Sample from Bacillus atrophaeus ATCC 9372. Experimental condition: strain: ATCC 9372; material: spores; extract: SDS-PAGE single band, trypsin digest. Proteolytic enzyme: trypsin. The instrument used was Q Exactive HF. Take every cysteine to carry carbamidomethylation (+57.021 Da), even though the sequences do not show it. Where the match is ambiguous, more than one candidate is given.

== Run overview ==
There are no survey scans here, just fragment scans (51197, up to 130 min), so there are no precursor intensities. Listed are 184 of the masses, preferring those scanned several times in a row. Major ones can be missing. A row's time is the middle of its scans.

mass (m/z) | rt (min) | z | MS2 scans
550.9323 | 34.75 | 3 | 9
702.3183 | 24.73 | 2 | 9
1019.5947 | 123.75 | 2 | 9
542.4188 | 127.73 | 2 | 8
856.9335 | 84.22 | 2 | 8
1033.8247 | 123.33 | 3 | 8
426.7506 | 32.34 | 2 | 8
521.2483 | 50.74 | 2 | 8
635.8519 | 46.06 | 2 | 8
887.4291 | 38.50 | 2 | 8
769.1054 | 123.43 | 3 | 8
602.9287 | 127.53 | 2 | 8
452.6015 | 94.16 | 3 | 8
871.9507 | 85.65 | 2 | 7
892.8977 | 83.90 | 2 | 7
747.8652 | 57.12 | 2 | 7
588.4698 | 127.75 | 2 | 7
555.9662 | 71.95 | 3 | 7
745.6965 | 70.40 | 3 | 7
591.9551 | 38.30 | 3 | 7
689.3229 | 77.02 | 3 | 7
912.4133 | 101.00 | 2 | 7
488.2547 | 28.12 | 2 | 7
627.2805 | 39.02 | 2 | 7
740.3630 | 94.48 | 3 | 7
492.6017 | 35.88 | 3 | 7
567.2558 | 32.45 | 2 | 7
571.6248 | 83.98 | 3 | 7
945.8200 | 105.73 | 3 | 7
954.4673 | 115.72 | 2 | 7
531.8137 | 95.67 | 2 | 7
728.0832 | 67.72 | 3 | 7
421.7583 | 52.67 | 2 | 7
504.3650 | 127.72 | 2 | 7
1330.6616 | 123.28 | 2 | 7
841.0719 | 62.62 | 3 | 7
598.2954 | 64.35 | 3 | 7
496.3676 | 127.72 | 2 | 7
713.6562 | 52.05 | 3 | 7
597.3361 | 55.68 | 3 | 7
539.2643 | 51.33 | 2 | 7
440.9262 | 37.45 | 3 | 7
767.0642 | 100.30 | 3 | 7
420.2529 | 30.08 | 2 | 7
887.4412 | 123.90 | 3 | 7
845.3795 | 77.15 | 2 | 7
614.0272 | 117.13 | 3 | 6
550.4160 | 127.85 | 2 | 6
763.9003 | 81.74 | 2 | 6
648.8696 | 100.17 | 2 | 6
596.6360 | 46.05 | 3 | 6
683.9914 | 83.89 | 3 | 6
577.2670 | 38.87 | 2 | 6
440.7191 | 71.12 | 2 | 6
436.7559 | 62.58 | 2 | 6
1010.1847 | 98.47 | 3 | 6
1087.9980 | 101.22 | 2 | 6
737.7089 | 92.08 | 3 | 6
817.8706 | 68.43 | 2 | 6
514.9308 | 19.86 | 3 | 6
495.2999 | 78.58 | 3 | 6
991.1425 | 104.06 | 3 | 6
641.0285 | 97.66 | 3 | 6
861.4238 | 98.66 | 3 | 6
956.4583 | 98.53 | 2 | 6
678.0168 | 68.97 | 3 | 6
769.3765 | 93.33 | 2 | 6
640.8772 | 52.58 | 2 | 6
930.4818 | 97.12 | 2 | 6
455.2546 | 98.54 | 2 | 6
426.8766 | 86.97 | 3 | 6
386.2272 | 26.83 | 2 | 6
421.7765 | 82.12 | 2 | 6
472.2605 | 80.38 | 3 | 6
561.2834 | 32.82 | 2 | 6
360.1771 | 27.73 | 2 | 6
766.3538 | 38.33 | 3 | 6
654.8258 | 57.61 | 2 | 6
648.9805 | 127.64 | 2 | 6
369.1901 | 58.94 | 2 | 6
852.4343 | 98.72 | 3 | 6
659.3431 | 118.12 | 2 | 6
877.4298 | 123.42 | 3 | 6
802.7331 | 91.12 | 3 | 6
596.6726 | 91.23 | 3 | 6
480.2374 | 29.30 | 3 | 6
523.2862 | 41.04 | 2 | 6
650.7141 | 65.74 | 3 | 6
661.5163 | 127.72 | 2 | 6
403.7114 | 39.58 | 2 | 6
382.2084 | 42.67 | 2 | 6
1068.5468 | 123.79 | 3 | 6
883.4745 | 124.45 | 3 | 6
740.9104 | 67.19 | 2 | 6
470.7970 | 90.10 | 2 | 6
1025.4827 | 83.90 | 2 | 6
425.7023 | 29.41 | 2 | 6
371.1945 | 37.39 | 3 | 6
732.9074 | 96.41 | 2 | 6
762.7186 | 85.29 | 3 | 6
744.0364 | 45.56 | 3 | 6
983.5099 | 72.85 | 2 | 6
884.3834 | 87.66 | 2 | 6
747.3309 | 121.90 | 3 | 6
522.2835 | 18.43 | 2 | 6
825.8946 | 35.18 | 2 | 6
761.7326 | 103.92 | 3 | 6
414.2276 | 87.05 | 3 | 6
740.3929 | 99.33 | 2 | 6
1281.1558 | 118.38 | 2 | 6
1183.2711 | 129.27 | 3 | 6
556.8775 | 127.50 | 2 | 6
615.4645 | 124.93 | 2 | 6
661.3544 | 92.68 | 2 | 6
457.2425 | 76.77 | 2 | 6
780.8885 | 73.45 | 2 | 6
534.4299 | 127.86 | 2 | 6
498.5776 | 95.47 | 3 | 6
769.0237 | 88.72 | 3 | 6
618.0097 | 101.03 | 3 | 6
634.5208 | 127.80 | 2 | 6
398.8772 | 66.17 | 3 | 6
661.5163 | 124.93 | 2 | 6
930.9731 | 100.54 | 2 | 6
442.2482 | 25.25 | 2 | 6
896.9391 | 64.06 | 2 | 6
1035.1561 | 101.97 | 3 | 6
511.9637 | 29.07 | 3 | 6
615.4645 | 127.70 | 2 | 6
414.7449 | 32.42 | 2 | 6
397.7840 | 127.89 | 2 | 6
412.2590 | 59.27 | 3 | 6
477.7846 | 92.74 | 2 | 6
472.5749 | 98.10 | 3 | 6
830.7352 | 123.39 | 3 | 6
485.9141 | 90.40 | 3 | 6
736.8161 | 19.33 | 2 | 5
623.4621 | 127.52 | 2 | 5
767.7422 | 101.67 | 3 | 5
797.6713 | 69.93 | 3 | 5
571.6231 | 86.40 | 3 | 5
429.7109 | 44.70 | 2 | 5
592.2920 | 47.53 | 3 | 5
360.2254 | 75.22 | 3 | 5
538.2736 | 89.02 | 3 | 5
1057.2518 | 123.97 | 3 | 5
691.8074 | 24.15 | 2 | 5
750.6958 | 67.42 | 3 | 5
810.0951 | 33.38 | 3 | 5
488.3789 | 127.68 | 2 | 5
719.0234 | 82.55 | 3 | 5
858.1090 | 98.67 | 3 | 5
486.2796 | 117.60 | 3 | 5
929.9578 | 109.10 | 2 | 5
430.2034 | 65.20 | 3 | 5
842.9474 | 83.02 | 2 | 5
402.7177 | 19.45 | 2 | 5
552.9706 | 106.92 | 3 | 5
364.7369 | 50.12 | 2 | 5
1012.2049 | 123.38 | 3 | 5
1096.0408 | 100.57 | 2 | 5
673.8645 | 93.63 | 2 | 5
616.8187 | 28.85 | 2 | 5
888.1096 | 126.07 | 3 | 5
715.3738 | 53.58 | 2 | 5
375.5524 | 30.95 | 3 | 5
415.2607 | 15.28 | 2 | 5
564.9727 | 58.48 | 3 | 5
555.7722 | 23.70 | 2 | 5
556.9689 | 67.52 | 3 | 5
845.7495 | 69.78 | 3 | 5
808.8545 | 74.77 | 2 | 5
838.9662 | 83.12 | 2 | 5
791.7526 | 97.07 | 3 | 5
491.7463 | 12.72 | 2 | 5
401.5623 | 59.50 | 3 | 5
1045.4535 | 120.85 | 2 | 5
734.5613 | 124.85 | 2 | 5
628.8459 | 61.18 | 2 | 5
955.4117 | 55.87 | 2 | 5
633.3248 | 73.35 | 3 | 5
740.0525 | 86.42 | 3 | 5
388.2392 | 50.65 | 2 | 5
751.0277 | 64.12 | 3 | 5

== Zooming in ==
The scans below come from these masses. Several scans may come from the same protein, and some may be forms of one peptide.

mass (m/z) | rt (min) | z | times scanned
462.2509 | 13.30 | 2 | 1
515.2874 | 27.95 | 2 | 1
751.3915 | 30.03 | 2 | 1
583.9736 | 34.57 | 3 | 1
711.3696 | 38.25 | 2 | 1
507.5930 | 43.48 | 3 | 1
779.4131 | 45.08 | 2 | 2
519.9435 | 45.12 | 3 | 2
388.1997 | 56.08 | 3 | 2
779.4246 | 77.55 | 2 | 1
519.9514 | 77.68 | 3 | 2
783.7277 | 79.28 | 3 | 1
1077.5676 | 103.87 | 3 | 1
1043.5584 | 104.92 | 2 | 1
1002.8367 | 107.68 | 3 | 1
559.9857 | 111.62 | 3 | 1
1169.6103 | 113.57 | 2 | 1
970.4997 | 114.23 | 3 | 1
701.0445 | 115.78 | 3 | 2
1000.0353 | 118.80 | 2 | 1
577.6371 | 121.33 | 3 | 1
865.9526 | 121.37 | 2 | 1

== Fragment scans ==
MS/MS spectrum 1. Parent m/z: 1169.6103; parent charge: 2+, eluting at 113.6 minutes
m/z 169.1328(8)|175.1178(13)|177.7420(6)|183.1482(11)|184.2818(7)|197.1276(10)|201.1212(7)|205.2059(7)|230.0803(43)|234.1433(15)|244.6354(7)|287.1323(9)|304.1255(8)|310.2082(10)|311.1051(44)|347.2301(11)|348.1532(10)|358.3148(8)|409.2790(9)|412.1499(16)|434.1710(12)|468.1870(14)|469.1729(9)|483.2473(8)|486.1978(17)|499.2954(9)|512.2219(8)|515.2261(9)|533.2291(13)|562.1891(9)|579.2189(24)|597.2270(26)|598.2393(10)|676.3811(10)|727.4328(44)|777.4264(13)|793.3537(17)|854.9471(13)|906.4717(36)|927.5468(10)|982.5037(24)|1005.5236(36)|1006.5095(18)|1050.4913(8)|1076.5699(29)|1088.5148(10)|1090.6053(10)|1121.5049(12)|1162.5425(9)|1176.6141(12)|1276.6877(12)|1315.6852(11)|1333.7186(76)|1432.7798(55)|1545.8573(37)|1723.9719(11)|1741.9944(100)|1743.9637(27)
First choice: YM(ox)TGQPVLVGTVAVETSELISK
Estimated confidence: very strong, 99%
Alternative assignments: nothing close
Fragment assignments:
m/z 169.1328(8) PV-CO internal|175.1178(13) ?|177.7420(6) ?|183.1482(11) ?|184.2818(7) ?|197.1276(10) PV internal|201.1212(7) TV internal|205.2059(7) ?|230.0803(43) ?|234.1433(15) y2|244.6354(7) ?|287.1323(9) TGQ internal|304.1255(8) ?|310.2082(10) PVL internal|311.1051(44) b2|347.2301(11) y3|348.1532(10) b3-CH4SO|358.3148(8) ?|409.2790(9) PVLV internal|412.1499(16) b3|434.1710(12) M(ox)TGQ internal|468.1870(14) ?|469.1729(9) b4|483.2473(8) ?|486.1978(17) ?|499.2954(9) ?|512.2219(8) ?|515.2261(9) ?|533.2291(13) b5-CH4SO|562.1891(9) ?|579.2189(24) b5-H2O|597.2270(26) b5|598.2393(10) ?|676.3811(10) y6|727.4328(44) ?|777.4264(13) y7|793.3537(17) b7|854.9471(13) ?|906.4717(36) y8|927.5468(10) ?|982.5037(24) ?|1005.5236(36) b9|1006.5095(18) ?|1050.4913(8) ?|1076.5699(29) y10|1088.5148(10) ?|1090.6053(10) ?|1121.5049(12) ?|1162.5425(9) ?|1176.6141(12) ?|1276.6877(12) y12|1315.6852(11) b13-H2O|1333.7186(76) y13|1432.7798(55) y14|1545.8573(37) y15|1723.9719(11) y17-H2O|1741.9944(100) y17|1743.9637(27) ?

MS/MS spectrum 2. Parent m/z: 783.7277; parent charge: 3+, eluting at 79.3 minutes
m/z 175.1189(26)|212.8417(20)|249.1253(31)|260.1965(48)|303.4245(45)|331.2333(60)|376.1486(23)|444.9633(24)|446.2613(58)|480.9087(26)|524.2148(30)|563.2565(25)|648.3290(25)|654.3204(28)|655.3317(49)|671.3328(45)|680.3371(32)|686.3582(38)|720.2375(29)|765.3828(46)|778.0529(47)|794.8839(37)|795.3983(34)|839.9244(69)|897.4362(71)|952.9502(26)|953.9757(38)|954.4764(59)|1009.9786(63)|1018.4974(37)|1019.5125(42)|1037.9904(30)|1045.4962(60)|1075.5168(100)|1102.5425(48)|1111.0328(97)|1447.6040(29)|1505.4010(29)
First choice: KANEIDAIRGNYENLSDDALK
Estimated confidence: very strong, 99%
Alternative assignments: nothing close
Fragment assignments:
m/z 175.1189(26) ?|212.8417(20) ?|249.1253(31) ?|260.1965(48) y2|303.4245(45) ?|331.2333(60) y3|376.1486(23) ?|444.9633(24) ?|446.2613(58) y4|480.9087(26) ?|524.2148(30) ?|563.2565(25) ?|648.3290(25) y6|654.3204(28) b6-NH3|655.3317(49) ?|671.3328(45) b6|680.3371(32) ?|686.3582(38) ?|720.2375(29) ?|765.3828(46) ?|778.0529(47) prec-NH3^3+|794.8839(37) b14^2+|795.3983(34) y14-H2O^2+|839.9244(69) y15^2+|897.4362(71) y16^2+|952.9502(26) ?|953.9757(38) y17^2+|954.4764(59) y17^2+ isotope|1009.9786(63) b18^2+|1018.4974(37) y18^2+|1019.5125(42) ?|1037.9904(30) ?|1045.4962(60) b19^2+|1075.5168(100) y19^2+|1102.5425(48) y20-NH3^2+|1111.0328(97) y20^2+|1447.6040(29) ?|1505.4010(29) ?

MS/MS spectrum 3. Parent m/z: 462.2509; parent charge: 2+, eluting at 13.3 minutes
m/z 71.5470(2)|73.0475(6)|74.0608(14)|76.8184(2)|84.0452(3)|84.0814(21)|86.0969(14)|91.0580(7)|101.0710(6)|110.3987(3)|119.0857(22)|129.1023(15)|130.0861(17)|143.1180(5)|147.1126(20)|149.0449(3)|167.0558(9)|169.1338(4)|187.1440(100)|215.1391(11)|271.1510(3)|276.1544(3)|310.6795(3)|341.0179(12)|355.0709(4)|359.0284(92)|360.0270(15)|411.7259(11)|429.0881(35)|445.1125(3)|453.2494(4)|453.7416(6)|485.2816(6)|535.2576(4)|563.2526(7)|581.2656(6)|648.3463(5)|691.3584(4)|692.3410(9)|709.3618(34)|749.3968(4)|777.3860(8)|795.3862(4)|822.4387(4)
First choice: TLNRYEK
Estimated confidence: very strong, 99%
Alternative assignments: nothing close
Fragment assignments:
m/z 71.5470(2) ?|73.0475(6) ?|74.0608(14) a1|76.8184(2) ?|84.0452(3) immonium E-H2O|84.0814(21) immonium K-NH3|86.0969(14) immonium L/I|91.0580(7) ?|101.0710(6) ?|110.3987(3) ?|119.0857(22) ?|129.1023(15) y1-H2O|130.0861(17) y1-NH3|143.1180(5) ?|147.1126(20) y1|149.0449(3) ?|167.0558(9) ?|169.1338(4) ?|187.1440(100) a2|215.1391(11) b2|271.1510(3) NR internal|276.1544(3) y2|310.6795(3) ?|341.0179(12) ?|355.0709(4) ?|359.0284(92) ?|360.0270(15) ?|411.7259(11) y6^2+|429.0881(35) ?|445.1125(3) ?|453.2494(4) prec-H2O^2+|453.7416(6) prec-NH3^2+|485.2816(6) b4|535.2576(4) ?|563.2526(7) NRYE internal|581.2656(6) ?|648.3463(5) b5|691.3584(4) ?|692.3410(9) y5-NH3|709.3618(34) y5|749.3968(4) a6|777.3860(8) b6|795.3862(4) ?|822.4387(4) y6

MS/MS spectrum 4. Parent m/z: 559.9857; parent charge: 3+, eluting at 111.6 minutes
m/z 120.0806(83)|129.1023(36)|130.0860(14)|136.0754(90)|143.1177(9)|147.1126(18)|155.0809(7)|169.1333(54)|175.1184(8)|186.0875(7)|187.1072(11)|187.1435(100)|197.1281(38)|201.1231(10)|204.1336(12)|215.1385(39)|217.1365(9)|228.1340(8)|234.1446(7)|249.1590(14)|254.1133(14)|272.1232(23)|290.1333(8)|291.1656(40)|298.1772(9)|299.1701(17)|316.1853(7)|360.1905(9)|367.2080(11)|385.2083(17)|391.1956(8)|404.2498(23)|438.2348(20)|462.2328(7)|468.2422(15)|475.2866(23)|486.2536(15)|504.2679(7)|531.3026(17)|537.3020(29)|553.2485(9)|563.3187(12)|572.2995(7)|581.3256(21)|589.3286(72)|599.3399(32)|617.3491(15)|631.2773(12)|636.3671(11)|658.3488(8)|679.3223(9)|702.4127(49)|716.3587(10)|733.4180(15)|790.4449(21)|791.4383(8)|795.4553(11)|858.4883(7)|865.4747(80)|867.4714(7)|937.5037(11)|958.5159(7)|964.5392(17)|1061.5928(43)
First choice: TLTSTLPVYLNALSGK
Estimated confidence: very strong, 99%
Alternative assignments: nothing close
Fragment assignments:
m/z 120.0806(83) ?|129.1023(36) y1-H2O|130.0860(14) y1-NH3|136.0754(90) immonium Y|143.1177(9) ?|147.1126(18) y1|155.0809(7) ?|169.1333(54) ?|175.1184(8) ?|186.0875(7) NA internal|187.1072(11) y2-NH3|187.1435(100) a2|197.1281(38) b2-H2O|201.1231(10) LS internal|204.1336(12) y2|215.1385(39) b2|217.1365(9) ?|228.1340(8) LN internal|234.1446(7) ?|249.1590(14) ?|254.1133(14) ?|272.1232(23) TST-H2O internal|290.1333(8) TST internal|291.1656(40) y3|298.1772(9) b3-H2O|299.1701(17) LNA internal|316.1853(7) b3|360.1905(9) PVY internal|367.2080(11) ?|385.2083(17) b4-H2O|391.1956(8) YLN internal|404.2498(23) y4|438.2348(20) ?|462.2328(7) YLNA internal|468.2422(15) ?|475.2866(23) y5|486.2536(15) b5-H2O|504.2679(7) b5|531.3026(17) y10^2+|537.3020(29) ?|553.2485(9) ?|563.3187(12) ?|572.2995(7) y6-NH3|581.3256(21) ?|589.3286(72) y6|599.3399(32) b6-H2O|617.3491(15) b6|631.2773(12) ?|636.3671(11) ?|658.3488(8) ?|679.3223(9) ?|702.4127(49) y7|716.3587(10) ?|733.4180(15) ?|790.4449(21) ?|791.4383(8) ?|795.4553(11) b8-H2O|858.4883(7) ?|865.4747(80) y8|867.4714(7) ?|937.5037(11) ?|958.5159(7) b9-H2O|964.5392(17) y9|1061.5928(43) y10
Probable second peptide in the scan: LMQEEIFGPVVGFSK (3+, m/z 560.96): y2 234.1446, y4 438.2348, y5 537.3020, b5 631.2773, y6 636.3671, y7 733.4180, y8 790.4449

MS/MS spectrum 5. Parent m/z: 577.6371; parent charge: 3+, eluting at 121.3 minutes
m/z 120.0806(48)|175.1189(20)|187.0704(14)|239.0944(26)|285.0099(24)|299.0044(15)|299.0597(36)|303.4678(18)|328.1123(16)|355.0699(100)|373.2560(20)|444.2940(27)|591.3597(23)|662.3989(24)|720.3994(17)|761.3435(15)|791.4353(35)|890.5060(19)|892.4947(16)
First choice: GETPDDLLVEAFAVVR
Estimated confidence: very strong, 99%
Alternative assignments: nothing close
Fragment assignments:
m/z 120.0806(48) immonium F|175.1189(20) y1|187.0704(14) b2|239.0944(26) ?|285.0099(24) ?|299.0044(15) ?|299.0597(36) ?|303.4678(18) ?|328.1123(16) PDD internal|355.0699(100) ?|373.2560(20) y3|444.2940(27) y4|591.3597(23) y5|662.3989(24) y6|720.3994(17) ?|761.3435(15) ?|791.4353(35) y7|890.5060(19) y8|892.4947(16) ?

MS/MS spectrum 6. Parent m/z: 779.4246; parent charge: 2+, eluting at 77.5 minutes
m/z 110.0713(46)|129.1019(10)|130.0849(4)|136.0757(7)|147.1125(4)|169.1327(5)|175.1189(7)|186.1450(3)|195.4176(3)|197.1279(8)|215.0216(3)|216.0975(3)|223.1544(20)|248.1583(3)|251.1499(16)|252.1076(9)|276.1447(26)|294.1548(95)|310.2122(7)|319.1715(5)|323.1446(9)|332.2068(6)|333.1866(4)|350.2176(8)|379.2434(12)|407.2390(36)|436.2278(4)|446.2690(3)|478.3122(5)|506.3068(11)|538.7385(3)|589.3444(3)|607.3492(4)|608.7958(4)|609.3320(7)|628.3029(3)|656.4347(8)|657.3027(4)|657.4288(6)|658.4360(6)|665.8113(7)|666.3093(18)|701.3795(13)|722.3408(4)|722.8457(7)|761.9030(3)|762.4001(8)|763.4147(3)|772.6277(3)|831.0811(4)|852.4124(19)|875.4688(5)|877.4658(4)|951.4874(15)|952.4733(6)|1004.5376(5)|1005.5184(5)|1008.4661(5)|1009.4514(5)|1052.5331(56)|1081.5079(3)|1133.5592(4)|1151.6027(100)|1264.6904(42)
First choice: GVHIVTVNEYLASR
Estimated confidence: very strong, 99%
Alternative assignments: nothing close
Fragment assignments:
m/z 110.0713(46) immonium H|129.1019(10) a2|130.0849(4) ?|136.0757(7) immonium Y|147.1125(4) ?|169.1327(5) ?|175.1189(7) y1|186.1450(3) ?|195.4176(3) ?|197.1279(8) ?|215.0216(3) ?|216.0975(3) ?|223.1544(20) HI-CO internal|248.1583(3) ?|251.1499(16) HI internal|252.1076(9) ?|276.1447(26) b3-H2O|294.1548(95) b3|310.2122(7) ?|319.1715(5) ?|323.1446(9) ?|332.2068(6) ?|333.1866(4) y3|350.2176(8) VHI internal|379.2434(12) a4|407.2390(36) b4|436.2278(4) ?|446.2690(3) y4|478.3122(5) a5|506.3068(11) b5|538.7385(3) ?|589.3444(3) b6-H2O|607.3492(4) b6|608.7958(4) ?|609.3320(7) y5|628.3029(3) ?|656.4347(8) ?|657.3027(4) ?|657.4288(6) ?|658.4360(6) ?|665.8113(7) ?|666.3093(18) ?|701.3795(13) y12^2+|722.3408(4) ?|722.8457(7) ?|761.9030(3) ?|762.4001(8) ?|763.4147(3) ?|772.6277(3) ?|831.0811(4) ?|852.4124(19) y7|875.4688(5) ?|877.4658(4) ?|951.4874(15) y8|952.4733(6) ?|1004.5376(5) ?|1005.5184(5) ?|1008.4661(5) ?|1009.4514(5) ?|1052.5331(56) y9|1081.5079(3) ?|1133.5592(4) ?|1151.6027(100) y10|1264.6904(42) y11

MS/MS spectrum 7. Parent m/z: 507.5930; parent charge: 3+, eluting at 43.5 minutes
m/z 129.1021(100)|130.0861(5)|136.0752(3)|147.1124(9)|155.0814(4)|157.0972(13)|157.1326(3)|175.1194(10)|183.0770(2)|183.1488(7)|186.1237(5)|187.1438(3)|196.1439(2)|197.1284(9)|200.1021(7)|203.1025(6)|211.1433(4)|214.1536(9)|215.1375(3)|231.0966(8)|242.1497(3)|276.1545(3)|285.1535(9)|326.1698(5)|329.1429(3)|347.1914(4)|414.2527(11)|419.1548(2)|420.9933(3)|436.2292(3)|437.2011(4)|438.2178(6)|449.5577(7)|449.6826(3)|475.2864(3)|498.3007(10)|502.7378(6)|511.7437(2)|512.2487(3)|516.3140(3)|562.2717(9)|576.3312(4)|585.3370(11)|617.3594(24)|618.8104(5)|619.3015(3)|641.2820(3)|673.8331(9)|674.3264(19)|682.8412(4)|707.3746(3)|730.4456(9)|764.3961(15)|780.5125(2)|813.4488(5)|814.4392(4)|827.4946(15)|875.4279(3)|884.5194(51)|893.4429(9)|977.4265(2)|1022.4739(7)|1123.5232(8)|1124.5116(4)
First choice: GVQLTEEGMTKAEK
Estimated confidence: very strong, 99%
Alternative assignments: nothing close
Fragment assignments:
m/z 129.1021(100) a2|130.0861(5) y1-NH3|136.0752(3) ?|147.1124(9) y1|155.0814(4) ?|157.0972(13) b2|157.1326(3) ?|175.1194(10) ?|183.0770(2) ?|183.1488(7) ?|186.1237(5) ?|187.1438(3) LT-CO internal|196.1439(2) ?|197.1284(9) LT-H2O internal|200.1021(7) ?|203.1025(6) TE-CO internal|211.1433(4) ?|214.1536(9) QL-CO internal|215.1375(3) LT internal|231.0966(8) TE internal|242.1497(3) QL internal|276.1545(3) y2|285.1535(9) b3|326.1698(5) ?|329.1429(3) ?|347.1914(4) y3|414.2527(11) ?|419.1548(2) ?|420.9933(3) ?|436.2292(3) ?|437.2011(4) ?|438.2178(6) y8-H2O^2+|449.5577(7) ?|449.6826(3) ?|475.2864(3) y4|498.3007(10) ?|502.7378(6) y9-H2O^2+|511.7437(2) y9^2+|512.2487(3) y9^2+ isotope|516.3140(3) ?|562.2717(9) y10^2+|576.3312(4) y5|585.3370(11) ?|617.3594(24) ?|618.8104(5) y11^2+|619.3015(3) ?|641.2820(3) ?|673.8331(9) y12-H2O^2+|674.3264(19) y12-NH3^2+|682.8412(4) y12^2+|707.3746(3) y6|730.4456(9) ?|764.3961(15) y7|780.5125(2) ?|813.4488(5) ?|814.4392(4) ?|827.4946(15) ?|875.4279(3) y8-H2O|884.5194(51) ?|893.4429(9) y8|977.4265(2) ?|1022.4739(7) y9|1123.5232(8) y10|1124.5116(4) ?
Probable second peptide in the scan: KGPITEVLR (2+, m/z 506.81): y1 175.1194, b2 186.1237, y4 516.3140, y5 617.3594, y6 730.4456, y7 827.4946, y8 884.5194

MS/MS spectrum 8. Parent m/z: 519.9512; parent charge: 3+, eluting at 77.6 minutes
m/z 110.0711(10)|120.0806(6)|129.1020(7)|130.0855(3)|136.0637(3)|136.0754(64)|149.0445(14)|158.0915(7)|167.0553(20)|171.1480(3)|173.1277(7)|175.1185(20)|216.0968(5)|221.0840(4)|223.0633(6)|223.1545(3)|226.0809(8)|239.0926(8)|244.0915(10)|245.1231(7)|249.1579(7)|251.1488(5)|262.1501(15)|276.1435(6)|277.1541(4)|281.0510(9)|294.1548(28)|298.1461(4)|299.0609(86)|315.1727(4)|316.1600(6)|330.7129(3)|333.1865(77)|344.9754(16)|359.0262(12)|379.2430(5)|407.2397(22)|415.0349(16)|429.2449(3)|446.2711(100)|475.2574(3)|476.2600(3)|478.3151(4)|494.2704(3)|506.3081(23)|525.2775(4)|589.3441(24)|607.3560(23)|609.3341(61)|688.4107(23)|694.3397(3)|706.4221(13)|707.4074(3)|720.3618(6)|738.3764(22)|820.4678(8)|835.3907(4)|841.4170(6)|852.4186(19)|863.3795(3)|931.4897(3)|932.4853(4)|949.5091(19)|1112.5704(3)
The same neutral mass as scan 6, at another charge and at about the same time. The peaks in common include scan 6's b4, b5, b6, y1, y3, y4, y5 and y7.
First choice: GVHIVTVNEYLASR
Estimated confidence: very strong, 99%
Alternative assignments: nothing close
Fragment assignments:
m/z 110.0711(10) immonium H|120.0806(6) ?|129.1020(7) a2|130.0855(3) ?|136.0637(3) ?|136.0754(64) immonium Y|149.0445(14) ?|158.0915(7) y1-NH3|167.0553(20) ?|171.1480(3) ?|173.1277(7) ?|175.1185(20) y1|216.0968(5) NE-CO internal|221.0840(4) ?|223.0633(6) ?|223.1545(3) HI-CO internal|226.0809(8) NE-H2O internal|239.0926(8) ?|244.0915(10) NE internal|245.1231(7) y2-NH3|249.1579(7) YL-CO internal|251.1488(5) HI internal|262.1501(15) y2|276.1435(6) b3-H2O|277.1541(4) YL internal|281.0510(9) ?|294.1548(28) b3|298.1461(4) ?|299.0609(86) ?|315.1727(4) ?|316.1600(6) y3-NH3|330.7129(3) ?|333.1865(77) y3|344.9754(16) ?|359.0262(12) ?|379.2430(5) a4|407.2397(22) b4|415.0349(16) ?|429.2449(3) y4-NH3|446.2711(100) y4|475.2574(3) b9^2+|476.2600(3) ?|478.3151(4) a5|494.2704(3) ?|506.3081(23) b5|525.2775(4) ?|589.3441(24) b6-H2O|607.3560(23) b6|609.3341(61) y5|688.4107(23) b7-H2O|694.3397(3) ?|706.4221(13) b7|707.4074(3) ?|720.3618(6) y6-H2O|738.3764(22) y6|820.4678(8) b8|835.3907(4) y7-NH3|841.4170(6) ?|852.4186(19) y7|863.3795(3) ?|931.4897(3) b9-H2O|932.4853(4) b9-NH3|949.5091(19) b9|1112.5704(3) b10

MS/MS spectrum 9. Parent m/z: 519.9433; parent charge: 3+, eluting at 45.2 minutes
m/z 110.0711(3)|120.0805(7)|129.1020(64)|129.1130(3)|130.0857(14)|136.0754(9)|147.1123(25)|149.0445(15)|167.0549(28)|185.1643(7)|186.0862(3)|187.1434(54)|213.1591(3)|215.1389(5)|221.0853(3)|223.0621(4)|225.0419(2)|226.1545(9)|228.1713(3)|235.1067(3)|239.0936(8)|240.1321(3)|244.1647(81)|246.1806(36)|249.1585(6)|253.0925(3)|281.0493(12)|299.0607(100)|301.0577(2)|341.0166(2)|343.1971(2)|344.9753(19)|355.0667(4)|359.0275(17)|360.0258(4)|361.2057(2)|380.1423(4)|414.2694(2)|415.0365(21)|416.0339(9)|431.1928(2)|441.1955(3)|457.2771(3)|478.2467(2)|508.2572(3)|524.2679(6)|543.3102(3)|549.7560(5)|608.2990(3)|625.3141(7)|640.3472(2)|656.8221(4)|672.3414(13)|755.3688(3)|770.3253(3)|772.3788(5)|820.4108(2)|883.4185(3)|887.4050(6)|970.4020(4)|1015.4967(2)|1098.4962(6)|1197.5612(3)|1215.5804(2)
First choice: TLKAEKDFTYDVK
Estimated confidence: very strong, 99%
Alternative assignments: nothing close
Fragment assignments:
m/z 110.0711(3) ?|120.0805(7) immonium F|129.1020(64) y1-H2O|129.1130(3) ?|130.0857(14) y1-NH3|136.0754(9) immonium Y|147.1123(25) y1|149.0445(15) ?|167.0549(28) ?|185.1643(7) ?|186.0862(3) ?|187.1434(54) a2|213.1591(3) ?|215.1389(5) b2|221.0853(3) ?|223.0621(4) ?|225.0419(2) ?|226.1545(9) ?|228.1713(3) y2-H2O|235.1067(3) ?|239.0936(8) ?|240.1321(3) ?|244.1647(81) ?|246.1806(36) y2|249.1585(6) ?|253.0925(3) ?|281.0493(12) ?|299.0607(100) ?|301.0577(2) ?|341.0166(2) ?|343.1971(2) y3-H2O|344.9753(19) ?|355.0667(4) ?|359.0275(17) ?|360.0258(4) ?|361.2057(2) y3|380.1423(4) TYD internal|414.2694(2) b4|415.0365(21) ?|416.0339(9) ?|431.1928(2) ?|441.1955(3) ?|457.2771(3) KAEK internal|478.2467(2) ?|508.2572(3) y8^2+|524.2679(6) y4|543.3102(3) b5|549.7560(5) ?|608.2990(3) y10^2+|625.3141(7) y5|640.3472(2) ?|656.8221(4) b11^2+|672.3414(13) y11^2+|755.3688(3) y6-NH3|770.3253(3) ?|772.3788(5) y6|820.4108(2) ?|883.4185(3) ?|887.4050(6) y7|970.4020(4) ?|1015.4967(2) y8|1098.4962(6) ?|1197.5612(3) y10-H2O|1215.5804(2) y10

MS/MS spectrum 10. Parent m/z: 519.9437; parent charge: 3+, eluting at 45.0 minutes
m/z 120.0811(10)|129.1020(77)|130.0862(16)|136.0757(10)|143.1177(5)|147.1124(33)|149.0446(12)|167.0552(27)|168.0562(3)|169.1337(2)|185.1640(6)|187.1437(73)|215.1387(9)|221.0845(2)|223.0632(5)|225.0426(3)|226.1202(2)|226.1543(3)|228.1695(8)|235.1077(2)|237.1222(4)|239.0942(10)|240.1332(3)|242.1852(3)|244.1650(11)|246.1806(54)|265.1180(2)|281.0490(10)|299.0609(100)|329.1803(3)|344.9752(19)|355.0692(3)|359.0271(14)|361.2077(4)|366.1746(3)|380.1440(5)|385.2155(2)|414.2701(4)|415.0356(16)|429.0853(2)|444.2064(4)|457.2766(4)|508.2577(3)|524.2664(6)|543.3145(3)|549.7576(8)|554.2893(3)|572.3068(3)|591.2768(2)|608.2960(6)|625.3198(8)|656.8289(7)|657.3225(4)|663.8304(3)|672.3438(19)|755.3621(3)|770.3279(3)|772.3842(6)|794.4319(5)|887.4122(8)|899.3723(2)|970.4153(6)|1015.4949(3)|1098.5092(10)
Same precursor as scan 9 and at about the same time. Shared peaks include scan 9's y3, y4, y5, y6, y7, y8^2+, y10^2+ and y11^2+.
First choice: TLKAEKDFTYDVK
Estimated confidence: very strong, 99%
Alternative assignments: nothing close
Fragment assignments:
m/z 120.0811(10) immonium F|129.1020(77) y1-H2O|130.0862(16) y1-NH3|136.0757(10) immonium Y|143.1177(5) ?|147.1124(33) y1|149.0446(12) ?|167.0552(27) ?|168.0562(3) ?|169.1337(2) ?|185.1640(6) ?|187.1437(73) a2|215.1387(9) b2|221.0845(2) ?|223.0632(5) ?|225.0426(3) ?|226.1202(2) ?|226.1543(3) ?|228.1695(8) y2-H2O|235.1077(2) ?|237.1222(4) TY-CO internal|239.0942(10) ?|240.1332(3) ?|242.1852(3) LK internal|244.1650(11) ?|246.1806(54) y2|265.1180(2) TY internal|281.0490(10) ?|299.0609(100) ?|329.1803(3) KAE internal|344.9752(19) ?|355.0692(3) ?|359.0271(14) ?|361.2077(4) y3|366.1746(3) ?|380.1440(5) TYD internal|385.2155(2) ?|414.2701(4) b4|415.0356(16) ?|429.0853(2) ?|444.2064(4) y7^2+|457.2766(4) KAEK internal|508.2577(3) y8^2+|524.2664(6) y4|543.3145(3) b5|549.7576(8) ?|554.2893(3) ?|572.3068(3) ?|591.2768(2) ?|608.2960(6) y10^2+|625.3198(8) y5|656.8289(7) b11^2+|657.3225(4) ?|663.8304(3) y11-NH3^2+|672.3438(19) y11^2+|755.3621(3) y6-NH3|770.3279(3) ?|772.3842(6) y6|794.4319(5) ?|887.4122(8) y7|899.3723(2) ?|970.4153(6) ?|1015.4949(3) ?|1098.5092(10) ?

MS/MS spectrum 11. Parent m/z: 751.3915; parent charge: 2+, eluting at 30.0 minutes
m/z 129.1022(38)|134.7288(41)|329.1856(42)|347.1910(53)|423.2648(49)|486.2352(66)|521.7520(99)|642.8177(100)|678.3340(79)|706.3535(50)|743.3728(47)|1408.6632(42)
First choice: RYSEGLHQAIEAK
Estimated confidence: very strong, 99%
Alternative assignments: nothing close
Fragment assignments:
m/z 129.1022(38) y1-H2O|134.7288(41) ?|329.1856(42) ?|347.1910(53) y3|423.2648(49) ?|486.2352(66) b8^2+|521.7520(99) b9^2+|642.8177(100) b11^2+|678.3340(79) b12^2+|706.3535(50) b6|743.3728(47) ?|1408.6632(42) ?

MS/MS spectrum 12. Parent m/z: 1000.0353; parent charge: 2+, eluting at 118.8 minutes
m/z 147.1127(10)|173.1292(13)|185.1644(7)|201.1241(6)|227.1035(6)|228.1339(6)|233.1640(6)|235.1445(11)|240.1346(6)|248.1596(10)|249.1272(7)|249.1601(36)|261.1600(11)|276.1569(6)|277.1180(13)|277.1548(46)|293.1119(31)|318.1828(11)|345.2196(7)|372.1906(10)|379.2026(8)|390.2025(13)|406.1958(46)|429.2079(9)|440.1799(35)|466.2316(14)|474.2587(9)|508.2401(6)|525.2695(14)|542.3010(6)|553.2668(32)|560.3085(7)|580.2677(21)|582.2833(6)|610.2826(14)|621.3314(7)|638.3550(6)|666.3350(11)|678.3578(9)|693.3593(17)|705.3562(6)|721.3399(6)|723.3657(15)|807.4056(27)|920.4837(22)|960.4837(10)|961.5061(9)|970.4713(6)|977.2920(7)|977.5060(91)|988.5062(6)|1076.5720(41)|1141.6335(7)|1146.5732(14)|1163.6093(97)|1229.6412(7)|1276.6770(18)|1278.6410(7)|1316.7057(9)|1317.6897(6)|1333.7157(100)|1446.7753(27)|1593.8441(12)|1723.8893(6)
First choice: IYEFLGLSVGLNLNSMTK
Estimated confidence: very strong, 99%
Alternative assignments: nothing close
Fragment assignments:
m/z 147.1127(10) y1|173.1292(13) LS-CO internal|185.1644(7) ?|201.1241(6) LS internal|227.1035(6) ?|228.1339(6) LN internal|233.1640(6) FL-CO internal|235.1445(11) ?|240.1346(6) ?|248.1596(10) y2|249.1272(7) ?|249.1601(36) a2|261.1600(11) FL internal|276.1569(6) ?|277.1180(13) EF internal|277.1548(46) b2|293.1119(31) YE internal|318.1828(11) FLG internal|345.2196(7) ?|372.1906(10) EFL-H2O internal|379.2026(8) y3|390.2025(13) EFL internal|406.1958(46) b3|429.2079(9) NLNS internal|440.1799(35) YEF internal|466.2316(14) y4|474.2587(9) ?|508.2401(6) ?|525.2695(14) a4|542.3010(6) ?|553.2668(32) b4|560.3085(7) ?|580.2677(21) y5|582.2833(6) ?|610.2826(14) ?|621.3314(7) ?|638.3550(6) ?|666.3350(11) ?|678.3578(9) ?|693.3593(17) y6|705.3562(6) b6-H2O|721.3399(6) ?|723.3657(15) b6|807.4056(27) y7|920.4837(22) y8|960.4837(10) y9-NH3|961.5061(9) ?|970.4713(6) ?|977.2920(7) ?|977.5060(91) y9|988.5062(6) ?|1076.5720(41) y10|1141.6335(7) ?|1146.5732(14) y11-NH3|1163.6093(97) y11|1229.6412(7) ?|1276.6770(18) y12|1278.6410(7) ?|1316.7057(9) y13-NH3|1317.6897(6) ?|1333.7157(100) y13|1446.7753(27) y14|1593.8441(12) y15|1723.8893(6) ?

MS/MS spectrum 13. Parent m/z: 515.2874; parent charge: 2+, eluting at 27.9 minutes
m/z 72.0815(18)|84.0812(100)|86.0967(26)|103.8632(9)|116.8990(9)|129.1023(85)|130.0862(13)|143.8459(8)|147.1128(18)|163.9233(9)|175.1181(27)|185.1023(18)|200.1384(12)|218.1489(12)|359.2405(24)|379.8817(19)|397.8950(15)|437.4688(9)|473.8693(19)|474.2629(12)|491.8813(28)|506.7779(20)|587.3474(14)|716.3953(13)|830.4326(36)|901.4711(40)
First choice: KANEIDAIR
Estimated confidence: very strong, 99%
Alternative assignments: nothing close
Fragment assignments:
m/z 72.0815(18) ?|84.0812(100) immonium K-NH3|86.0967(26) immonium L/I|103.8632(9) ?|116.8990(9) ?|129.1023(85) ?|130.0862(13) ?|143.8459(8) ?|147.1128(18) ?|163.9233(9) ?|175.1181(27) y1|185.1023(18) ?|200.1384(12) b2|218.1489(12) ?|359.2405(24) y3|379.8817(19) ?|397.8950(15) ?|437.4688(9) ?|473.8693(19) ?|474.2629(12) y4|491.8813(28) ?|506.7779(20) prec-NH3^2+|587.3474(14) y5|716.3953(13) y6|830.4326(36) y7|901.4711(40) y8

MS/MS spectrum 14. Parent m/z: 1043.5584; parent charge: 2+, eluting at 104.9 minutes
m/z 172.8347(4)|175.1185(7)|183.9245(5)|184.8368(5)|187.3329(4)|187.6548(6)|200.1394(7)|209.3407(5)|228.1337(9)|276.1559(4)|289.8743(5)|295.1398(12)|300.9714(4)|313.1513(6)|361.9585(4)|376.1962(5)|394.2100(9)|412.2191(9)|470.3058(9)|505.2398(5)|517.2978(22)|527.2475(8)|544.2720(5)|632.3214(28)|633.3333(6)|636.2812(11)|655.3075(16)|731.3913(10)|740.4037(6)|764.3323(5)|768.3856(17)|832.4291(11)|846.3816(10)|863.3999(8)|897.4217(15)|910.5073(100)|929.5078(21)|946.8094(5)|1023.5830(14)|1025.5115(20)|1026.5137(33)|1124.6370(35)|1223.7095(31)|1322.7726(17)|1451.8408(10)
First choice: NIYNMQVVTIPTNQPVVR
Estimated confidence: very strong, 99%
Alternative assignments: nothing close
Fragment assignments:
m/z 172.8347(4) ?|175.1185(7) y1|183.9245(5) ?|184.8368(5) ?|187.3329(4) ?|187.6548(6) ?|200.1394(7) a2|209.3407(5) ?|228.1337(9) b2|276.1559(4) ?|289.8743(5) ?|295.1398(12) PTN-H2O internal|300.9714(4) ?|313.1513(6) PTN internal|361.9585(4) ?|376.1962(5) ?|394.2100(9) ?|412.2191(9) ?|470.3058(9) y4|505.2398(5) b4|517.2978(22) ?|527.2475(8) ?|544.2720(5) ?|632.3214(28) ?|633.3333(6) ?|636.2812(11) b5|655.3075(16) ?|731.3913(10) ?|740.4037(6) ?|764.3323(5) b6|768.3856(17) ?|832.4291(11) ?|846.3816(10) b7-NH3|863.3999(8) b7|897.4217(15) ?|910.5073(100) y8|929.5078(21) ?|946.8094(5) ?|1023.5830(14) y9|1025.5115(20) ?|1026.5137(33) ?|1124.6370(35) y10|1223.7095(31) y11|1322.7726(17) y12|1451.8408(10) ?

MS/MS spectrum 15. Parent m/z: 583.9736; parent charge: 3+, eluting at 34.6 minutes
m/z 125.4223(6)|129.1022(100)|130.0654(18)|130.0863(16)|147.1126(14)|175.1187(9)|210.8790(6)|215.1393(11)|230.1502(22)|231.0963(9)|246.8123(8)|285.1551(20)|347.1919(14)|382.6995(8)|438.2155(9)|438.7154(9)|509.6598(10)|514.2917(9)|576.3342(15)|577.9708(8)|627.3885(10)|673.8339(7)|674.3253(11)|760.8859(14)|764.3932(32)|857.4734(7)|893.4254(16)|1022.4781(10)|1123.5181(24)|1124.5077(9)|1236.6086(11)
Against scan 7, this peptide measures about 229.14 Da heavier. Recurring here: that scan's y1, y3, y5, y7, y8, y9 and y10. Shifted by that mass: that scan's b3 to 514.2917 (b5 here).
First choice: TKGVQLTEEGMTKAEK
Estimated confidence: very strong, 99%
Alternative assignments: nothing close
Fragment assignments:
m/z 125.4223(6) ?|129.1022(100) y1-H2O|130.0654(18) ?|130.0863(16) y1-NH3|147.1126(14) y1|175.1187(9) ?|210.8790(6) ?|215.1393(11) LT internal|230.1502(22) b2|231.0963(9) TE internal|246.8123(8) ?|285.1551(20) GVQ internal|347.1919(14) y3|382.6995(8) y7^2+|438.2155(9) y8-H2O^2+|438.7154(9) y8-NH3^2+|509.6598(10) ?|514.2917(9) b5|576.3342(15) y5|577.9708(8) prec-H2O^3+|627.3885(10) b6|673.8339(7) y12-H2O^2+|674.3253(11) y12-NH3^2+|760.8859(14) y14^2+|764.3932(32) y7|857.4734(7) b8|893.4254(16) y8|1022.4781(10) y9|1123.5181(24) y10|1124.5077(9) ?|1236.6086(11) y11

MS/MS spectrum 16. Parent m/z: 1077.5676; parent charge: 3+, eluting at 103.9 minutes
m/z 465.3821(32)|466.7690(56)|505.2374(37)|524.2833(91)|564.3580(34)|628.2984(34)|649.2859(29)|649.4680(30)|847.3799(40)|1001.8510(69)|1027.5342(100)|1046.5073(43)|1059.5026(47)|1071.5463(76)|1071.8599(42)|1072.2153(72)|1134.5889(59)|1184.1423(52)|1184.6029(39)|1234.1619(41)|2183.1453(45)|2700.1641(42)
First choice: NIYNMQVVTIPTNQPVVRDDRPDLIYR with an M+1 precursor
Estimated confidence: strong, 85%
Alternative assignments: nothing close
Fragment assignments:
m/z 465.3821(32) ?|466.7690(56) y7^2+|505.2374(37) b4|524.2833(91) y8^2+|564.3580(34) y4|628.2984(34) ?|649.2859(29) ?|649.4680(30) ?|847.3799(40) ?|1001.8510(69) ?|1027.5342(100) y17^2+|1046.5073(43) b9-NH3|1059.5026(47) ?|1071.5463(76) prec-NH3^3+|1071.8599(42) ?|1072.2153(72) ?|1134.5889(59) y19^2+|1184.1423(52) y20^2+|1184.6029(39) ?|1234.1619(41) ?|2183.1453(45) b19|2700.1641(42) ?

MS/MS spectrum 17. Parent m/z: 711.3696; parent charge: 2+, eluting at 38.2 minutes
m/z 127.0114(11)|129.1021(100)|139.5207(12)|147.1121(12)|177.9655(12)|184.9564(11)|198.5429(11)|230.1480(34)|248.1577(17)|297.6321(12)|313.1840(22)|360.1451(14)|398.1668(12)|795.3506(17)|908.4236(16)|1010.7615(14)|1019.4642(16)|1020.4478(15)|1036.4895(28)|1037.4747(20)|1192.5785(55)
Against scan 15, the neutral mass is about 328.17 Da lighter. Recurring here: that scan's b2 and y1. Shifted by that mass: that scan's y5 to 248.1577 (y2 here), y10 to 795.3506 (y7 here), y11 to 908.4236 (y8 here).
First choice: TKGVQLTEEGMTK
Estimated confidence: very strong, 99%
Alternative assignments: nothing close
Fragment assignments:
m/z 127.0114(11) ?|129.1021(100) y1-H2O|139.5207(12) ?|147.1121(12) y1|177.9655(12) ?|184.9564(11) ?|198.5429(11) ?|230.1480(34) b2|248.1577(17) y2|297.6321(12) ?|313.1840(22) ?|360.1451(14) ?|398.1668(12) ?|795.3506(17) y7|908.4236(16) y8|1010.7615(14) ?|1019.4642(16) y9-NH3|1020.4478(15) ?|1036.4895(28) y9|1037.4747(20) ?|1192.5785(55) y11

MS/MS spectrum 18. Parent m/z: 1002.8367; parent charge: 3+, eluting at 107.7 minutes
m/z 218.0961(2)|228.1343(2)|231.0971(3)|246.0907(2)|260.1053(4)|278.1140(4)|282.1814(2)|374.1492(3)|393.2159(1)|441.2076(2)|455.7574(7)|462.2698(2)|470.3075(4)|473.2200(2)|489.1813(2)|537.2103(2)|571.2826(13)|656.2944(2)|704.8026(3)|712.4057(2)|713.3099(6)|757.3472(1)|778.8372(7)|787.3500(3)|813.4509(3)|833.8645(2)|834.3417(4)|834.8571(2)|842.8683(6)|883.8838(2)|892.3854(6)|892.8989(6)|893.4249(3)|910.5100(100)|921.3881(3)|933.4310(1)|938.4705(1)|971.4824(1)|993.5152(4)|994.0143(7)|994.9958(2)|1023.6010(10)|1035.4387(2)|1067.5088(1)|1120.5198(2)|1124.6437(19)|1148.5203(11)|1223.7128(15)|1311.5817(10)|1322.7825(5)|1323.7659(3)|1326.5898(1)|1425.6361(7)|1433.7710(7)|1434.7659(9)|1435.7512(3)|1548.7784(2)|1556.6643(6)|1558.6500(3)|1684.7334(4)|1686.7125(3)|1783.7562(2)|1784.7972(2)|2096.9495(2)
Against scan 14, this peptide measures about 920.39 Da heavier. Shared peaks include that scan's y4, y8, y9, y10, y11 and y12. Shifted by that mass: that scan's b2 to 1148.5203 (b9 here), b4 to 1425.6361 (b11 here), b5 to 1556.6643 (b12 here), b6 to 1684.7334 (b13 here).
First choice: TEEEEFRNIYNMQVVTIPTNQPVVR
Estimated confidence: very strong, 99%
Alternative assignments: nothing close
Fragment assignments:
m/z 218.0961(2) NM-CO internal|228.1343(2) NI internal|231.0971(3) b2|246.0907(2) NM internal|260.1053(4) MQ internal|278.1140(4) YN internal|282.1814(2) ?|374.1492(3) NMQ internal|393.2159(1) ?|441.2076(2) PTNQ internal|455.7574(7) y8^2+|462.2698(2) ?|470.3075(4) y4|473.2200(2) NMQV internal|489.1813(2) b4|537.2103(2) YNMQ internal|571.2826(13) ?|656.2944(2) b10^2+|704.8026(3) b11-NH3^2+|712.4057(2) y6|713.3099(6) b11^2+|757.3472(1) ?|778.8372(7) b12^2+|787.3500(3) ?|813.4509(3) y7|833.8645(2) b13-H2O^2+|834.3417(4) b13-NH3^2+|834.8571(2) ?|842.8683(6) b13^2+|883.8838(2) b14-NH3^2+|892.3854(6) b14^2+|892.8989(6) ?|893.4249(3) ?|910.5100(100) y8|921.3881(3) b7|933.4310(1) b15-NH3^2+|938.4705(1) ?|971.4824(1) ?|993.5152(4) ?|994.0143(7) ?|994.9958(2) ?|1023.6010(10) y9|1035.4387(2) b8|1067.5088(1) ?|1120.5198(2) a9|1124.6437(19) y10|1148.5203(11) b9|1223.7128(15) y11|1311.5817(10) b10|1322.7825(5) y12|1323.7659(3) ?|1326.5898(1) ?|1425.6361(7) b11|1433.7710(7) ?|1434.7659(9) ?|1435.7512(3) ?|1548.7784(2) ?|1556.6643(6) b12|1558.6500(3) ?|1684.7334(4) b13|1686.7125(3) ?|1783.7562(2) ?|1784.7972(2) ?|2096.9495(2) ?

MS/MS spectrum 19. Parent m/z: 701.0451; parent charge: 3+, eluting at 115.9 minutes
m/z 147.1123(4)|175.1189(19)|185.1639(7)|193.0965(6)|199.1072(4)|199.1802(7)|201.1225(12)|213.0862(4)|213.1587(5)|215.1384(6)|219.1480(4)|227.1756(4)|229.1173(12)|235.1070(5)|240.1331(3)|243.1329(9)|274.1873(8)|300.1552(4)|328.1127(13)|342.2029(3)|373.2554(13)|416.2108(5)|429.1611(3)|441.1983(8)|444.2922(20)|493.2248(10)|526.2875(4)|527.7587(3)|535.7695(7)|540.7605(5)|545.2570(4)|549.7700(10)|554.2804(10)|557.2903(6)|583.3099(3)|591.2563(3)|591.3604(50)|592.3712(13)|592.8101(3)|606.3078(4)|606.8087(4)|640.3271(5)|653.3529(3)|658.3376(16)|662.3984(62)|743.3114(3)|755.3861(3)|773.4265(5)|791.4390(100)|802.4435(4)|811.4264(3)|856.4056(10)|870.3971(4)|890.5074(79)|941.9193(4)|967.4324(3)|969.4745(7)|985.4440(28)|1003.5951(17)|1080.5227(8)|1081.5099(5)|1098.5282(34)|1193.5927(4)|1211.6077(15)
Compared with scan 5, the neutral mass is about 370.22 Da heavier. Shared peaks include scan 5's y1, y3, y4, y5, y6, y7 and y8. Moved by the same mass: scan 5's b2 to 557.2903 (b5 here).
First choice: LEKGETPDDLLVEAFAVVR
Estimated confidence: very strong, 99%
Alternative assignments: nothing close
Fragment assignments:
m/z 147.1123(4) ?|175.1189(19) y1|185.1639(7) LV-CO internal|193.0965(6) ?|199.1072(4) TP internal|199.1802(7) LL-CO internal|201.1225(12) DL-CO internal|213.0862(4) PD internal|213.1587(5) LV internal|215.1384(6) a2|219.1480(4) ?|227.1756(4) LL internal|229.1173(12) DL internal|235.1070(5) ?|240.1331(3) ?|243.1329(9) b2|274.1873(8) y2|300.1552(4) VEA internal|328.1127(13) PDD internal|342.2029(3) DLL internal|373.2554(13) y3|416.2108(5) KGET internal|429.1611(3) TPDD internal|441.1983(8) PDDL internal|444.2922(20) y4|493.2248(10) b9^2+|526.2875(4) ?|527.7587(3) ?|535.7695(7) ?|540.7605(5) b10-H2O^2+|545.2570(4) ?|549.7700(10) b10^2+|554.2804(10) PDDLL internal|557.2903(6) b5|583.3099(3) ?|591.2563(3) ?|591.3604(50) y5|592.3712(13) ?|592.8101(3) ?|606.3078(4) b11^2+|606.8087(4) b11^2+ isotope|640.3271(5) b6-H2O|653.3529(3) PDDLLV internal|658.3376(16) b6|662.3984(62) y6|743.3114(3) ?|755.3861(3) b7|773.4265(5) y7-H2O|791.4390(100) y7|802.4435(4) ?|811.4264(3) ?|856.4056(10) ?|870.3971(4) ?|890.5074(79) y8|941.9193(4) ?|967.4324(3) b9-H2O|969.4745(7) ?|985.4440(28) b9|1003.5951(17) y9|1080.5227(8) b10-H2O|1081.5099(5) b10-NH3|1098.5282(34) b10|1193.5927(4) b11-H2O|1211.6077(15) b11

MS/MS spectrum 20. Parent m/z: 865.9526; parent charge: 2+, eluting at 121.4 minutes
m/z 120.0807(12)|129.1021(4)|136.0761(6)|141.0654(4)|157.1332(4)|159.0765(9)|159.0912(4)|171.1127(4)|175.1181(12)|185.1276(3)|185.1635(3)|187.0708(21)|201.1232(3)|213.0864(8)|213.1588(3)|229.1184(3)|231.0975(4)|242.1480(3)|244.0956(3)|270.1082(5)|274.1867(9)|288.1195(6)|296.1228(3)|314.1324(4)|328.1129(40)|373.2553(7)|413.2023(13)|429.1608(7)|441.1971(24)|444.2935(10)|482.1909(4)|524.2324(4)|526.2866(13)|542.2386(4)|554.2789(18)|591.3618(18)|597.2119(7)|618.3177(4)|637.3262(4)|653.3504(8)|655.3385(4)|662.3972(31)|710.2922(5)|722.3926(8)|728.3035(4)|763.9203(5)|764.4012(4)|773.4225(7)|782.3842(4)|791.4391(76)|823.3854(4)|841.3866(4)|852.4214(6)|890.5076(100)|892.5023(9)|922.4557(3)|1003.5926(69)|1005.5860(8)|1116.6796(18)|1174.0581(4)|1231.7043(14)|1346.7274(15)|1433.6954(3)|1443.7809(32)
Same neutral mass as scan 5, in a different charge state and at about the same time. The peaks in common include that scan's b2, y1, y3, y4, y5, y6, y7 and y8.
First choice: GETPDDLLVEAFAVVR
Estimated confidence: very strong, 99%
Alternative assignments: nothing close
Fragment assignments:
m/z 120.0807(12) immonium F|129.1021(4) ?|136.0761(6) ?|141.0654(4) ?|157.1332(4) ?|159.0765(9) a2|159.0912(4) ?|171.1127(4) AV internal|175.1181(12) y1|185.1276(3) ?|185.1635(3) LV-CO internal|187.0708(21) b2|201.1232(3) DL-CO internal|213.0864(8) PD internal|213.1588(3) LV internal|229.1184(3) DL internal|231.0975(4) ET internal|242.1480(3) ?|244.0956(3) ?|270.1082(5) b3-H2O|274.1867(9) y2|288.1195(6) b3|296.1228(3) TPD-H2O internal|314.1324(4) TPD internal|328.1129(40) PDD internal|373.2553(7) y3|413.2023(13) ?|429.1608(7) TPDD internal|441.1971(24) PDDL internal|444.2935(10) y4|482.1909(4) b5-H2O|524.2324(4) ?|526.2866(13) ?|542.2386(4) ?|554.2789(18) PDDLL internal|591.3618(18) y5|597.2119(7) b6-H2O|618.3177(4) ?|637.3262(4) ?|653.3504(8) PDDLLV internal|655.3385(4) ?|662.3972(31) y6|710.2922(5) b7-H2O|722.3926(8) y13^2+|728.3035(4) b7|763.9203(5) y14-H2O^2+|764.4012(4) y14-NH3^2+|773.4225(7) y7-H2O|782.3842(4) ?|791.4391(76) y7|823.3854(4) b8-H2O|841.3866(4) b8|852.4214(6) ?|890.5076(100) y8|892.5023(9) ?|922.4557(3) b9-H2O|1003.5926(69) y9|1005.5860(8) ?|1116.6796(18) y10|1174.0581(4) ?|1231.7043(14) y11|1346.7274(15) y12|1433.6954(3) ?|1443.7809(32) y13

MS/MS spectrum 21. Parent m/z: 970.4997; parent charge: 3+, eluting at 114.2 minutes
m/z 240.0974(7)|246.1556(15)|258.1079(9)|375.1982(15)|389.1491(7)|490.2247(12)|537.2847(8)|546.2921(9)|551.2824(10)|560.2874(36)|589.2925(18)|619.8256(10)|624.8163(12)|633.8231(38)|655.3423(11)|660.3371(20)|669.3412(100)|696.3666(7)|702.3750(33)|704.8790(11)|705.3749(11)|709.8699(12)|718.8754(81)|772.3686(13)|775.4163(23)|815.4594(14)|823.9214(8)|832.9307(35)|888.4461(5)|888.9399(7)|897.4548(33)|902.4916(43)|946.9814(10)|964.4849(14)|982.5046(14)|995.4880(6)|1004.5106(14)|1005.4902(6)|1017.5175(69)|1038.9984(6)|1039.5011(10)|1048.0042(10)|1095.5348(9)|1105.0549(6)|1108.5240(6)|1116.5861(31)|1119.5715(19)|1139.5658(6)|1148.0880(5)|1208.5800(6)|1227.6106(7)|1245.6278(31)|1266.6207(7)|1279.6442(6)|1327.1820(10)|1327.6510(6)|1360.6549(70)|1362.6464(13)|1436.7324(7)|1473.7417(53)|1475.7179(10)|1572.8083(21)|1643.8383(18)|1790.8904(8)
First choice: EQMVQRPLHFAVIDEVDSILVDEAR
Estimated confidence: very strong, 99%
Alternative assignments: nothing close
Fragment assignments:
m/z 240.0974(7) b2-H2O|246.1556(15) y2|258.1079(9) b2|375.1982(15) y3|389.1491(7) b3|490.2247(12) y4|537.2847(8) ?|546.2921(9) ?|551.2824(10) b9-H2O^2+|560.2874(36) b9^2+|589.2925(18) y5|619.8256(10) ?|624.8163(12) b10-H2O^2+|633.8231(38) b10^2+|655.3423(11) ?|660.3371(20) b11-H2O^2+|669.3412(100) b11^2+|696.3666(7) ?|702.3750(33) y6|704.8790(11) ?|705.3749(11) ?|709.8699(12) b12-H2O^2+|718.8754(81) b12^2+|772.3686(13) b6|775.4163(23) b13^2+|815.4594(14) y7|823.9214(8) b14-H2O^2+|832.9307(35) b14^2+|888.4461(5) b15-H2O^2+|888.9399(7) b15-NH3^2+|897.4548(33) b15^2+|902.4916(43) y8|946.9814(10) b16^2+|964.4849(14) y17^2+|982.5046(14) b8|995.4880(6) b17-H2O^2+|1004.5106(14) ?|1005.4902(6) ?|1017.5175(69) y9|1038.9984(6) ?|1039.5011(10) b18-NH3^2+|1048.0042(10) ?|1095.5348(9) ?|1105.0549(6) ?|1108.5240(6) ?|1116.5861(31) y10|1119.5715(19) b9|1139.5658(6) ?|1148.0880(5) ?|1208.5800(6) ?|1227.6106(7) y11-H2O|1245.6278(31) y11|1266.6207(7) ?|1279.6442(6) ?|1327.1820(10) ?|1327.6510(6) ?|1360.6549(70) y12|1362.6464(13) ?|1436.7324(7) b12|1473.7417(53) y13|1475.7179(10) ?|1572.8083(21) y14|1643.8383(18) y15|1790.8904(8) ?

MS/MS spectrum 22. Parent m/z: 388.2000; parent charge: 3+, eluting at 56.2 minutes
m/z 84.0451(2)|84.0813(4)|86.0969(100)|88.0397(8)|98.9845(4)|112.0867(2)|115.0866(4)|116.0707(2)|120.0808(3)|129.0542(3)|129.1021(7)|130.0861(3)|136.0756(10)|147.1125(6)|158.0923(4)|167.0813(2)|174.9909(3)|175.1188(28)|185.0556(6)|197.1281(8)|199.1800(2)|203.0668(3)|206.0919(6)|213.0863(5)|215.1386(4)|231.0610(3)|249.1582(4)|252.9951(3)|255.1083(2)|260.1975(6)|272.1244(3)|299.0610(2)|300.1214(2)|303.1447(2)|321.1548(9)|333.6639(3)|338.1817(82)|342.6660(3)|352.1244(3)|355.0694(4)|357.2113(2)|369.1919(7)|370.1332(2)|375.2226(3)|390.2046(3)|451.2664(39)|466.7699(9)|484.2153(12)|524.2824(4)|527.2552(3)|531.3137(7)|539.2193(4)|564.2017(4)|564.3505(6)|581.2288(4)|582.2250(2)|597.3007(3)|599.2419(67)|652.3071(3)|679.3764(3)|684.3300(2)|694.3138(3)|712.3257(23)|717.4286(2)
First choice: DDRPDLIYR
Estimated confidence: very strong, 99%
Alternative assignments: nothing close
Fragment assignments:
m/z 84.0451(2) ?|84.0813(4) ?|86.0969(100) immonium L/I|88.0397(8) a1|98.9845(4) ?|112.0867(2) immonium R-NH3|115.0866(4) ?|116.0707(2) ?|120.0808(3) ?|129.0542(3) ?|129.1021(7) ?|130.0861(3) ?|136.0756(10) immonium Y|147.1125(6) ?|158.0923(4) y1-NH3|167.0813(2) ?|174.9909(3) ?|175.1188(28) y1|185.0556(6) ?|197.1281(8) ?|199.1800(2) ?|203.0668(3) a2|206.0919(6) ?|213.0863(5) PD internal|215.1386(4) ?|231.0610(3) b2|249.1582(4) ?|252.9951(3) ?|255.1083(2) ?|260.1975(6) ?|272.1244(3) ?|299.0610(2) ?|300.1214(2) b5^2+|303.1447(2) ?|321.1548(9) y2-NH3|333.6639(3) ?|338.1817(82) y2|342.6660(3) ?|352.1244(3) ?|355.0694(4) ?|357.2113(2) ?|369.1919(7) ?|370.1332(2) b3-NH3|375.2226(3) ?|390.2046(3) ?|451.2664(39) y3|466.7699(9) y7^2+|484.2153(12) b4|524.2824(4) y8^2+|527.2552(3) ?|531.3137(7) ?|539.2193(4) ?|564.2017(4) ?|564.3505(6) y4|581.2288(4) b5-H2O|582.2250(2) ?|597.3007(3) ?|599.2419(67) b5|652.3071(3) ?|679.3764(3) y5|684.3300(2) a6|694.3138(3) b6-H2O|712.3257(23) b6|717.4286(2) ?

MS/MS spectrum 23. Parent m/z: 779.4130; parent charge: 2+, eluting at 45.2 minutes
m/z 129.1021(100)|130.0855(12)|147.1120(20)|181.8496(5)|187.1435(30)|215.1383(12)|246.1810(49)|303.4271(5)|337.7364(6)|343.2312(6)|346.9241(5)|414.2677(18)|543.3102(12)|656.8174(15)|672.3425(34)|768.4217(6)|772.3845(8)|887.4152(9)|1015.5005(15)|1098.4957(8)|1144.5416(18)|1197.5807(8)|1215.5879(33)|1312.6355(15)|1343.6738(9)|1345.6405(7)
The same neutral mass as scan 10, at another charge and at about the same time. Shared peaks include that scan's b4, b5, b11^2+, y1, y2, y6, y7 and y11^2+.
First choice: TLKAEKDFTYDVK
Estimated confidence: very strong, 99%
Alternative assignments: nothing close
Fragment assignments:
m/z 129.1021(100) y1-H2O|130.0855(12) y1-NH3|147.1120(20) y1|181.8496(5) ?|187.1435(30) a2|215.1383(12) b2|246.1810(49) y2|303.4271(5) ?|337.7364(6) ?|343.2312(6) b3|346.9241(5) ?|414.2677(18) b4|543.3102(12) b5|656.8174(15) b11^2+|672.3425(34) y11^2+|768.4217(6) b7-H2O|772.3845(8) y6|887.4152(9) y7|1015.5005(15) y8|1098.4957(8) ?|1144.5416(18) y9|1197.5807(8) y10-H2O|1215.5879(33) y10|1312.6355(15) b11|1343.6738(9) y11|1345.6405(7) ?

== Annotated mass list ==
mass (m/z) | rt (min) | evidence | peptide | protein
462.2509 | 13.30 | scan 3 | TLNRYEK | secA
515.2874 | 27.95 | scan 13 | KANEIDAIR | secA
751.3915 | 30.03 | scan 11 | RYSEGLHQAIEAK | secA
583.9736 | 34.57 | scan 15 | TKGVQLTEEGMTKAEK | secA
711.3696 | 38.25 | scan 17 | TKGVQLTEEGMTK | secA
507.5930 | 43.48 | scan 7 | GVQLTEEGMTKAEK | secA
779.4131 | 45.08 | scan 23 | TLKAEKDFTYDVK | secA
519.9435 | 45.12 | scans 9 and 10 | TLKAEKDFTYDVK | secA
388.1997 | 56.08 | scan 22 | DDRPDLIYR | secA
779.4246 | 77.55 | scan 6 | GVHIVTVNEYLASR | secA
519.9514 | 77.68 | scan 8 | GVHIVTVNEYLASR | secA
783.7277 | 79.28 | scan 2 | KANEIDAIRGNYENLSDDALK | secA
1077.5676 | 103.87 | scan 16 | NIYNMQVVTIPTNQPVVRDDRPDLIYR with an M+1 precursor | secA
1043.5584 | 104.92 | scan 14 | NIYNMQVVTIPTNQPVVR | secA
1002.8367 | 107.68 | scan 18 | TEEEEFRNIYNMQVVTIPTNQPVVR | secA
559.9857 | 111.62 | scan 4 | TLTSTLPVYLNALSGK | secA
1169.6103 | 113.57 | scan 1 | YM(ox)TGQPVLVGTVAVETSELISK | secA
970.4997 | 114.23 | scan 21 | EQMVQRPLHFAVIDEVDSILVDEAR | secA
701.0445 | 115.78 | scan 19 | LEKGETPDDLLVEAFAVVR | secA
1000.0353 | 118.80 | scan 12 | IYEFLGLSVGLNLNSMTK | secA
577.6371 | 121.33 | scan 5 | GETPDDLLVEAFAVVR | secA
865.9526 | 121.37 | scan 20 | GETPDDLLVEAFAVVR | secA

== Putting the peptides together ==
- Scans 1, 2, 3, 4, 5, 6, 7, 8, 9, 10, 11, 12, 13, 14, 15, 16, 17, 18, 19, 20, 21, 22 and 23: 19 peptides of Protein translocase subunit SecA (secA, A0ABM5M1H7). These scans cover residues 15-42, 52-70, 107-136, 144-161, 194-218, 243-271, 328-340, 376-409 and 426-447 of its 841 residues.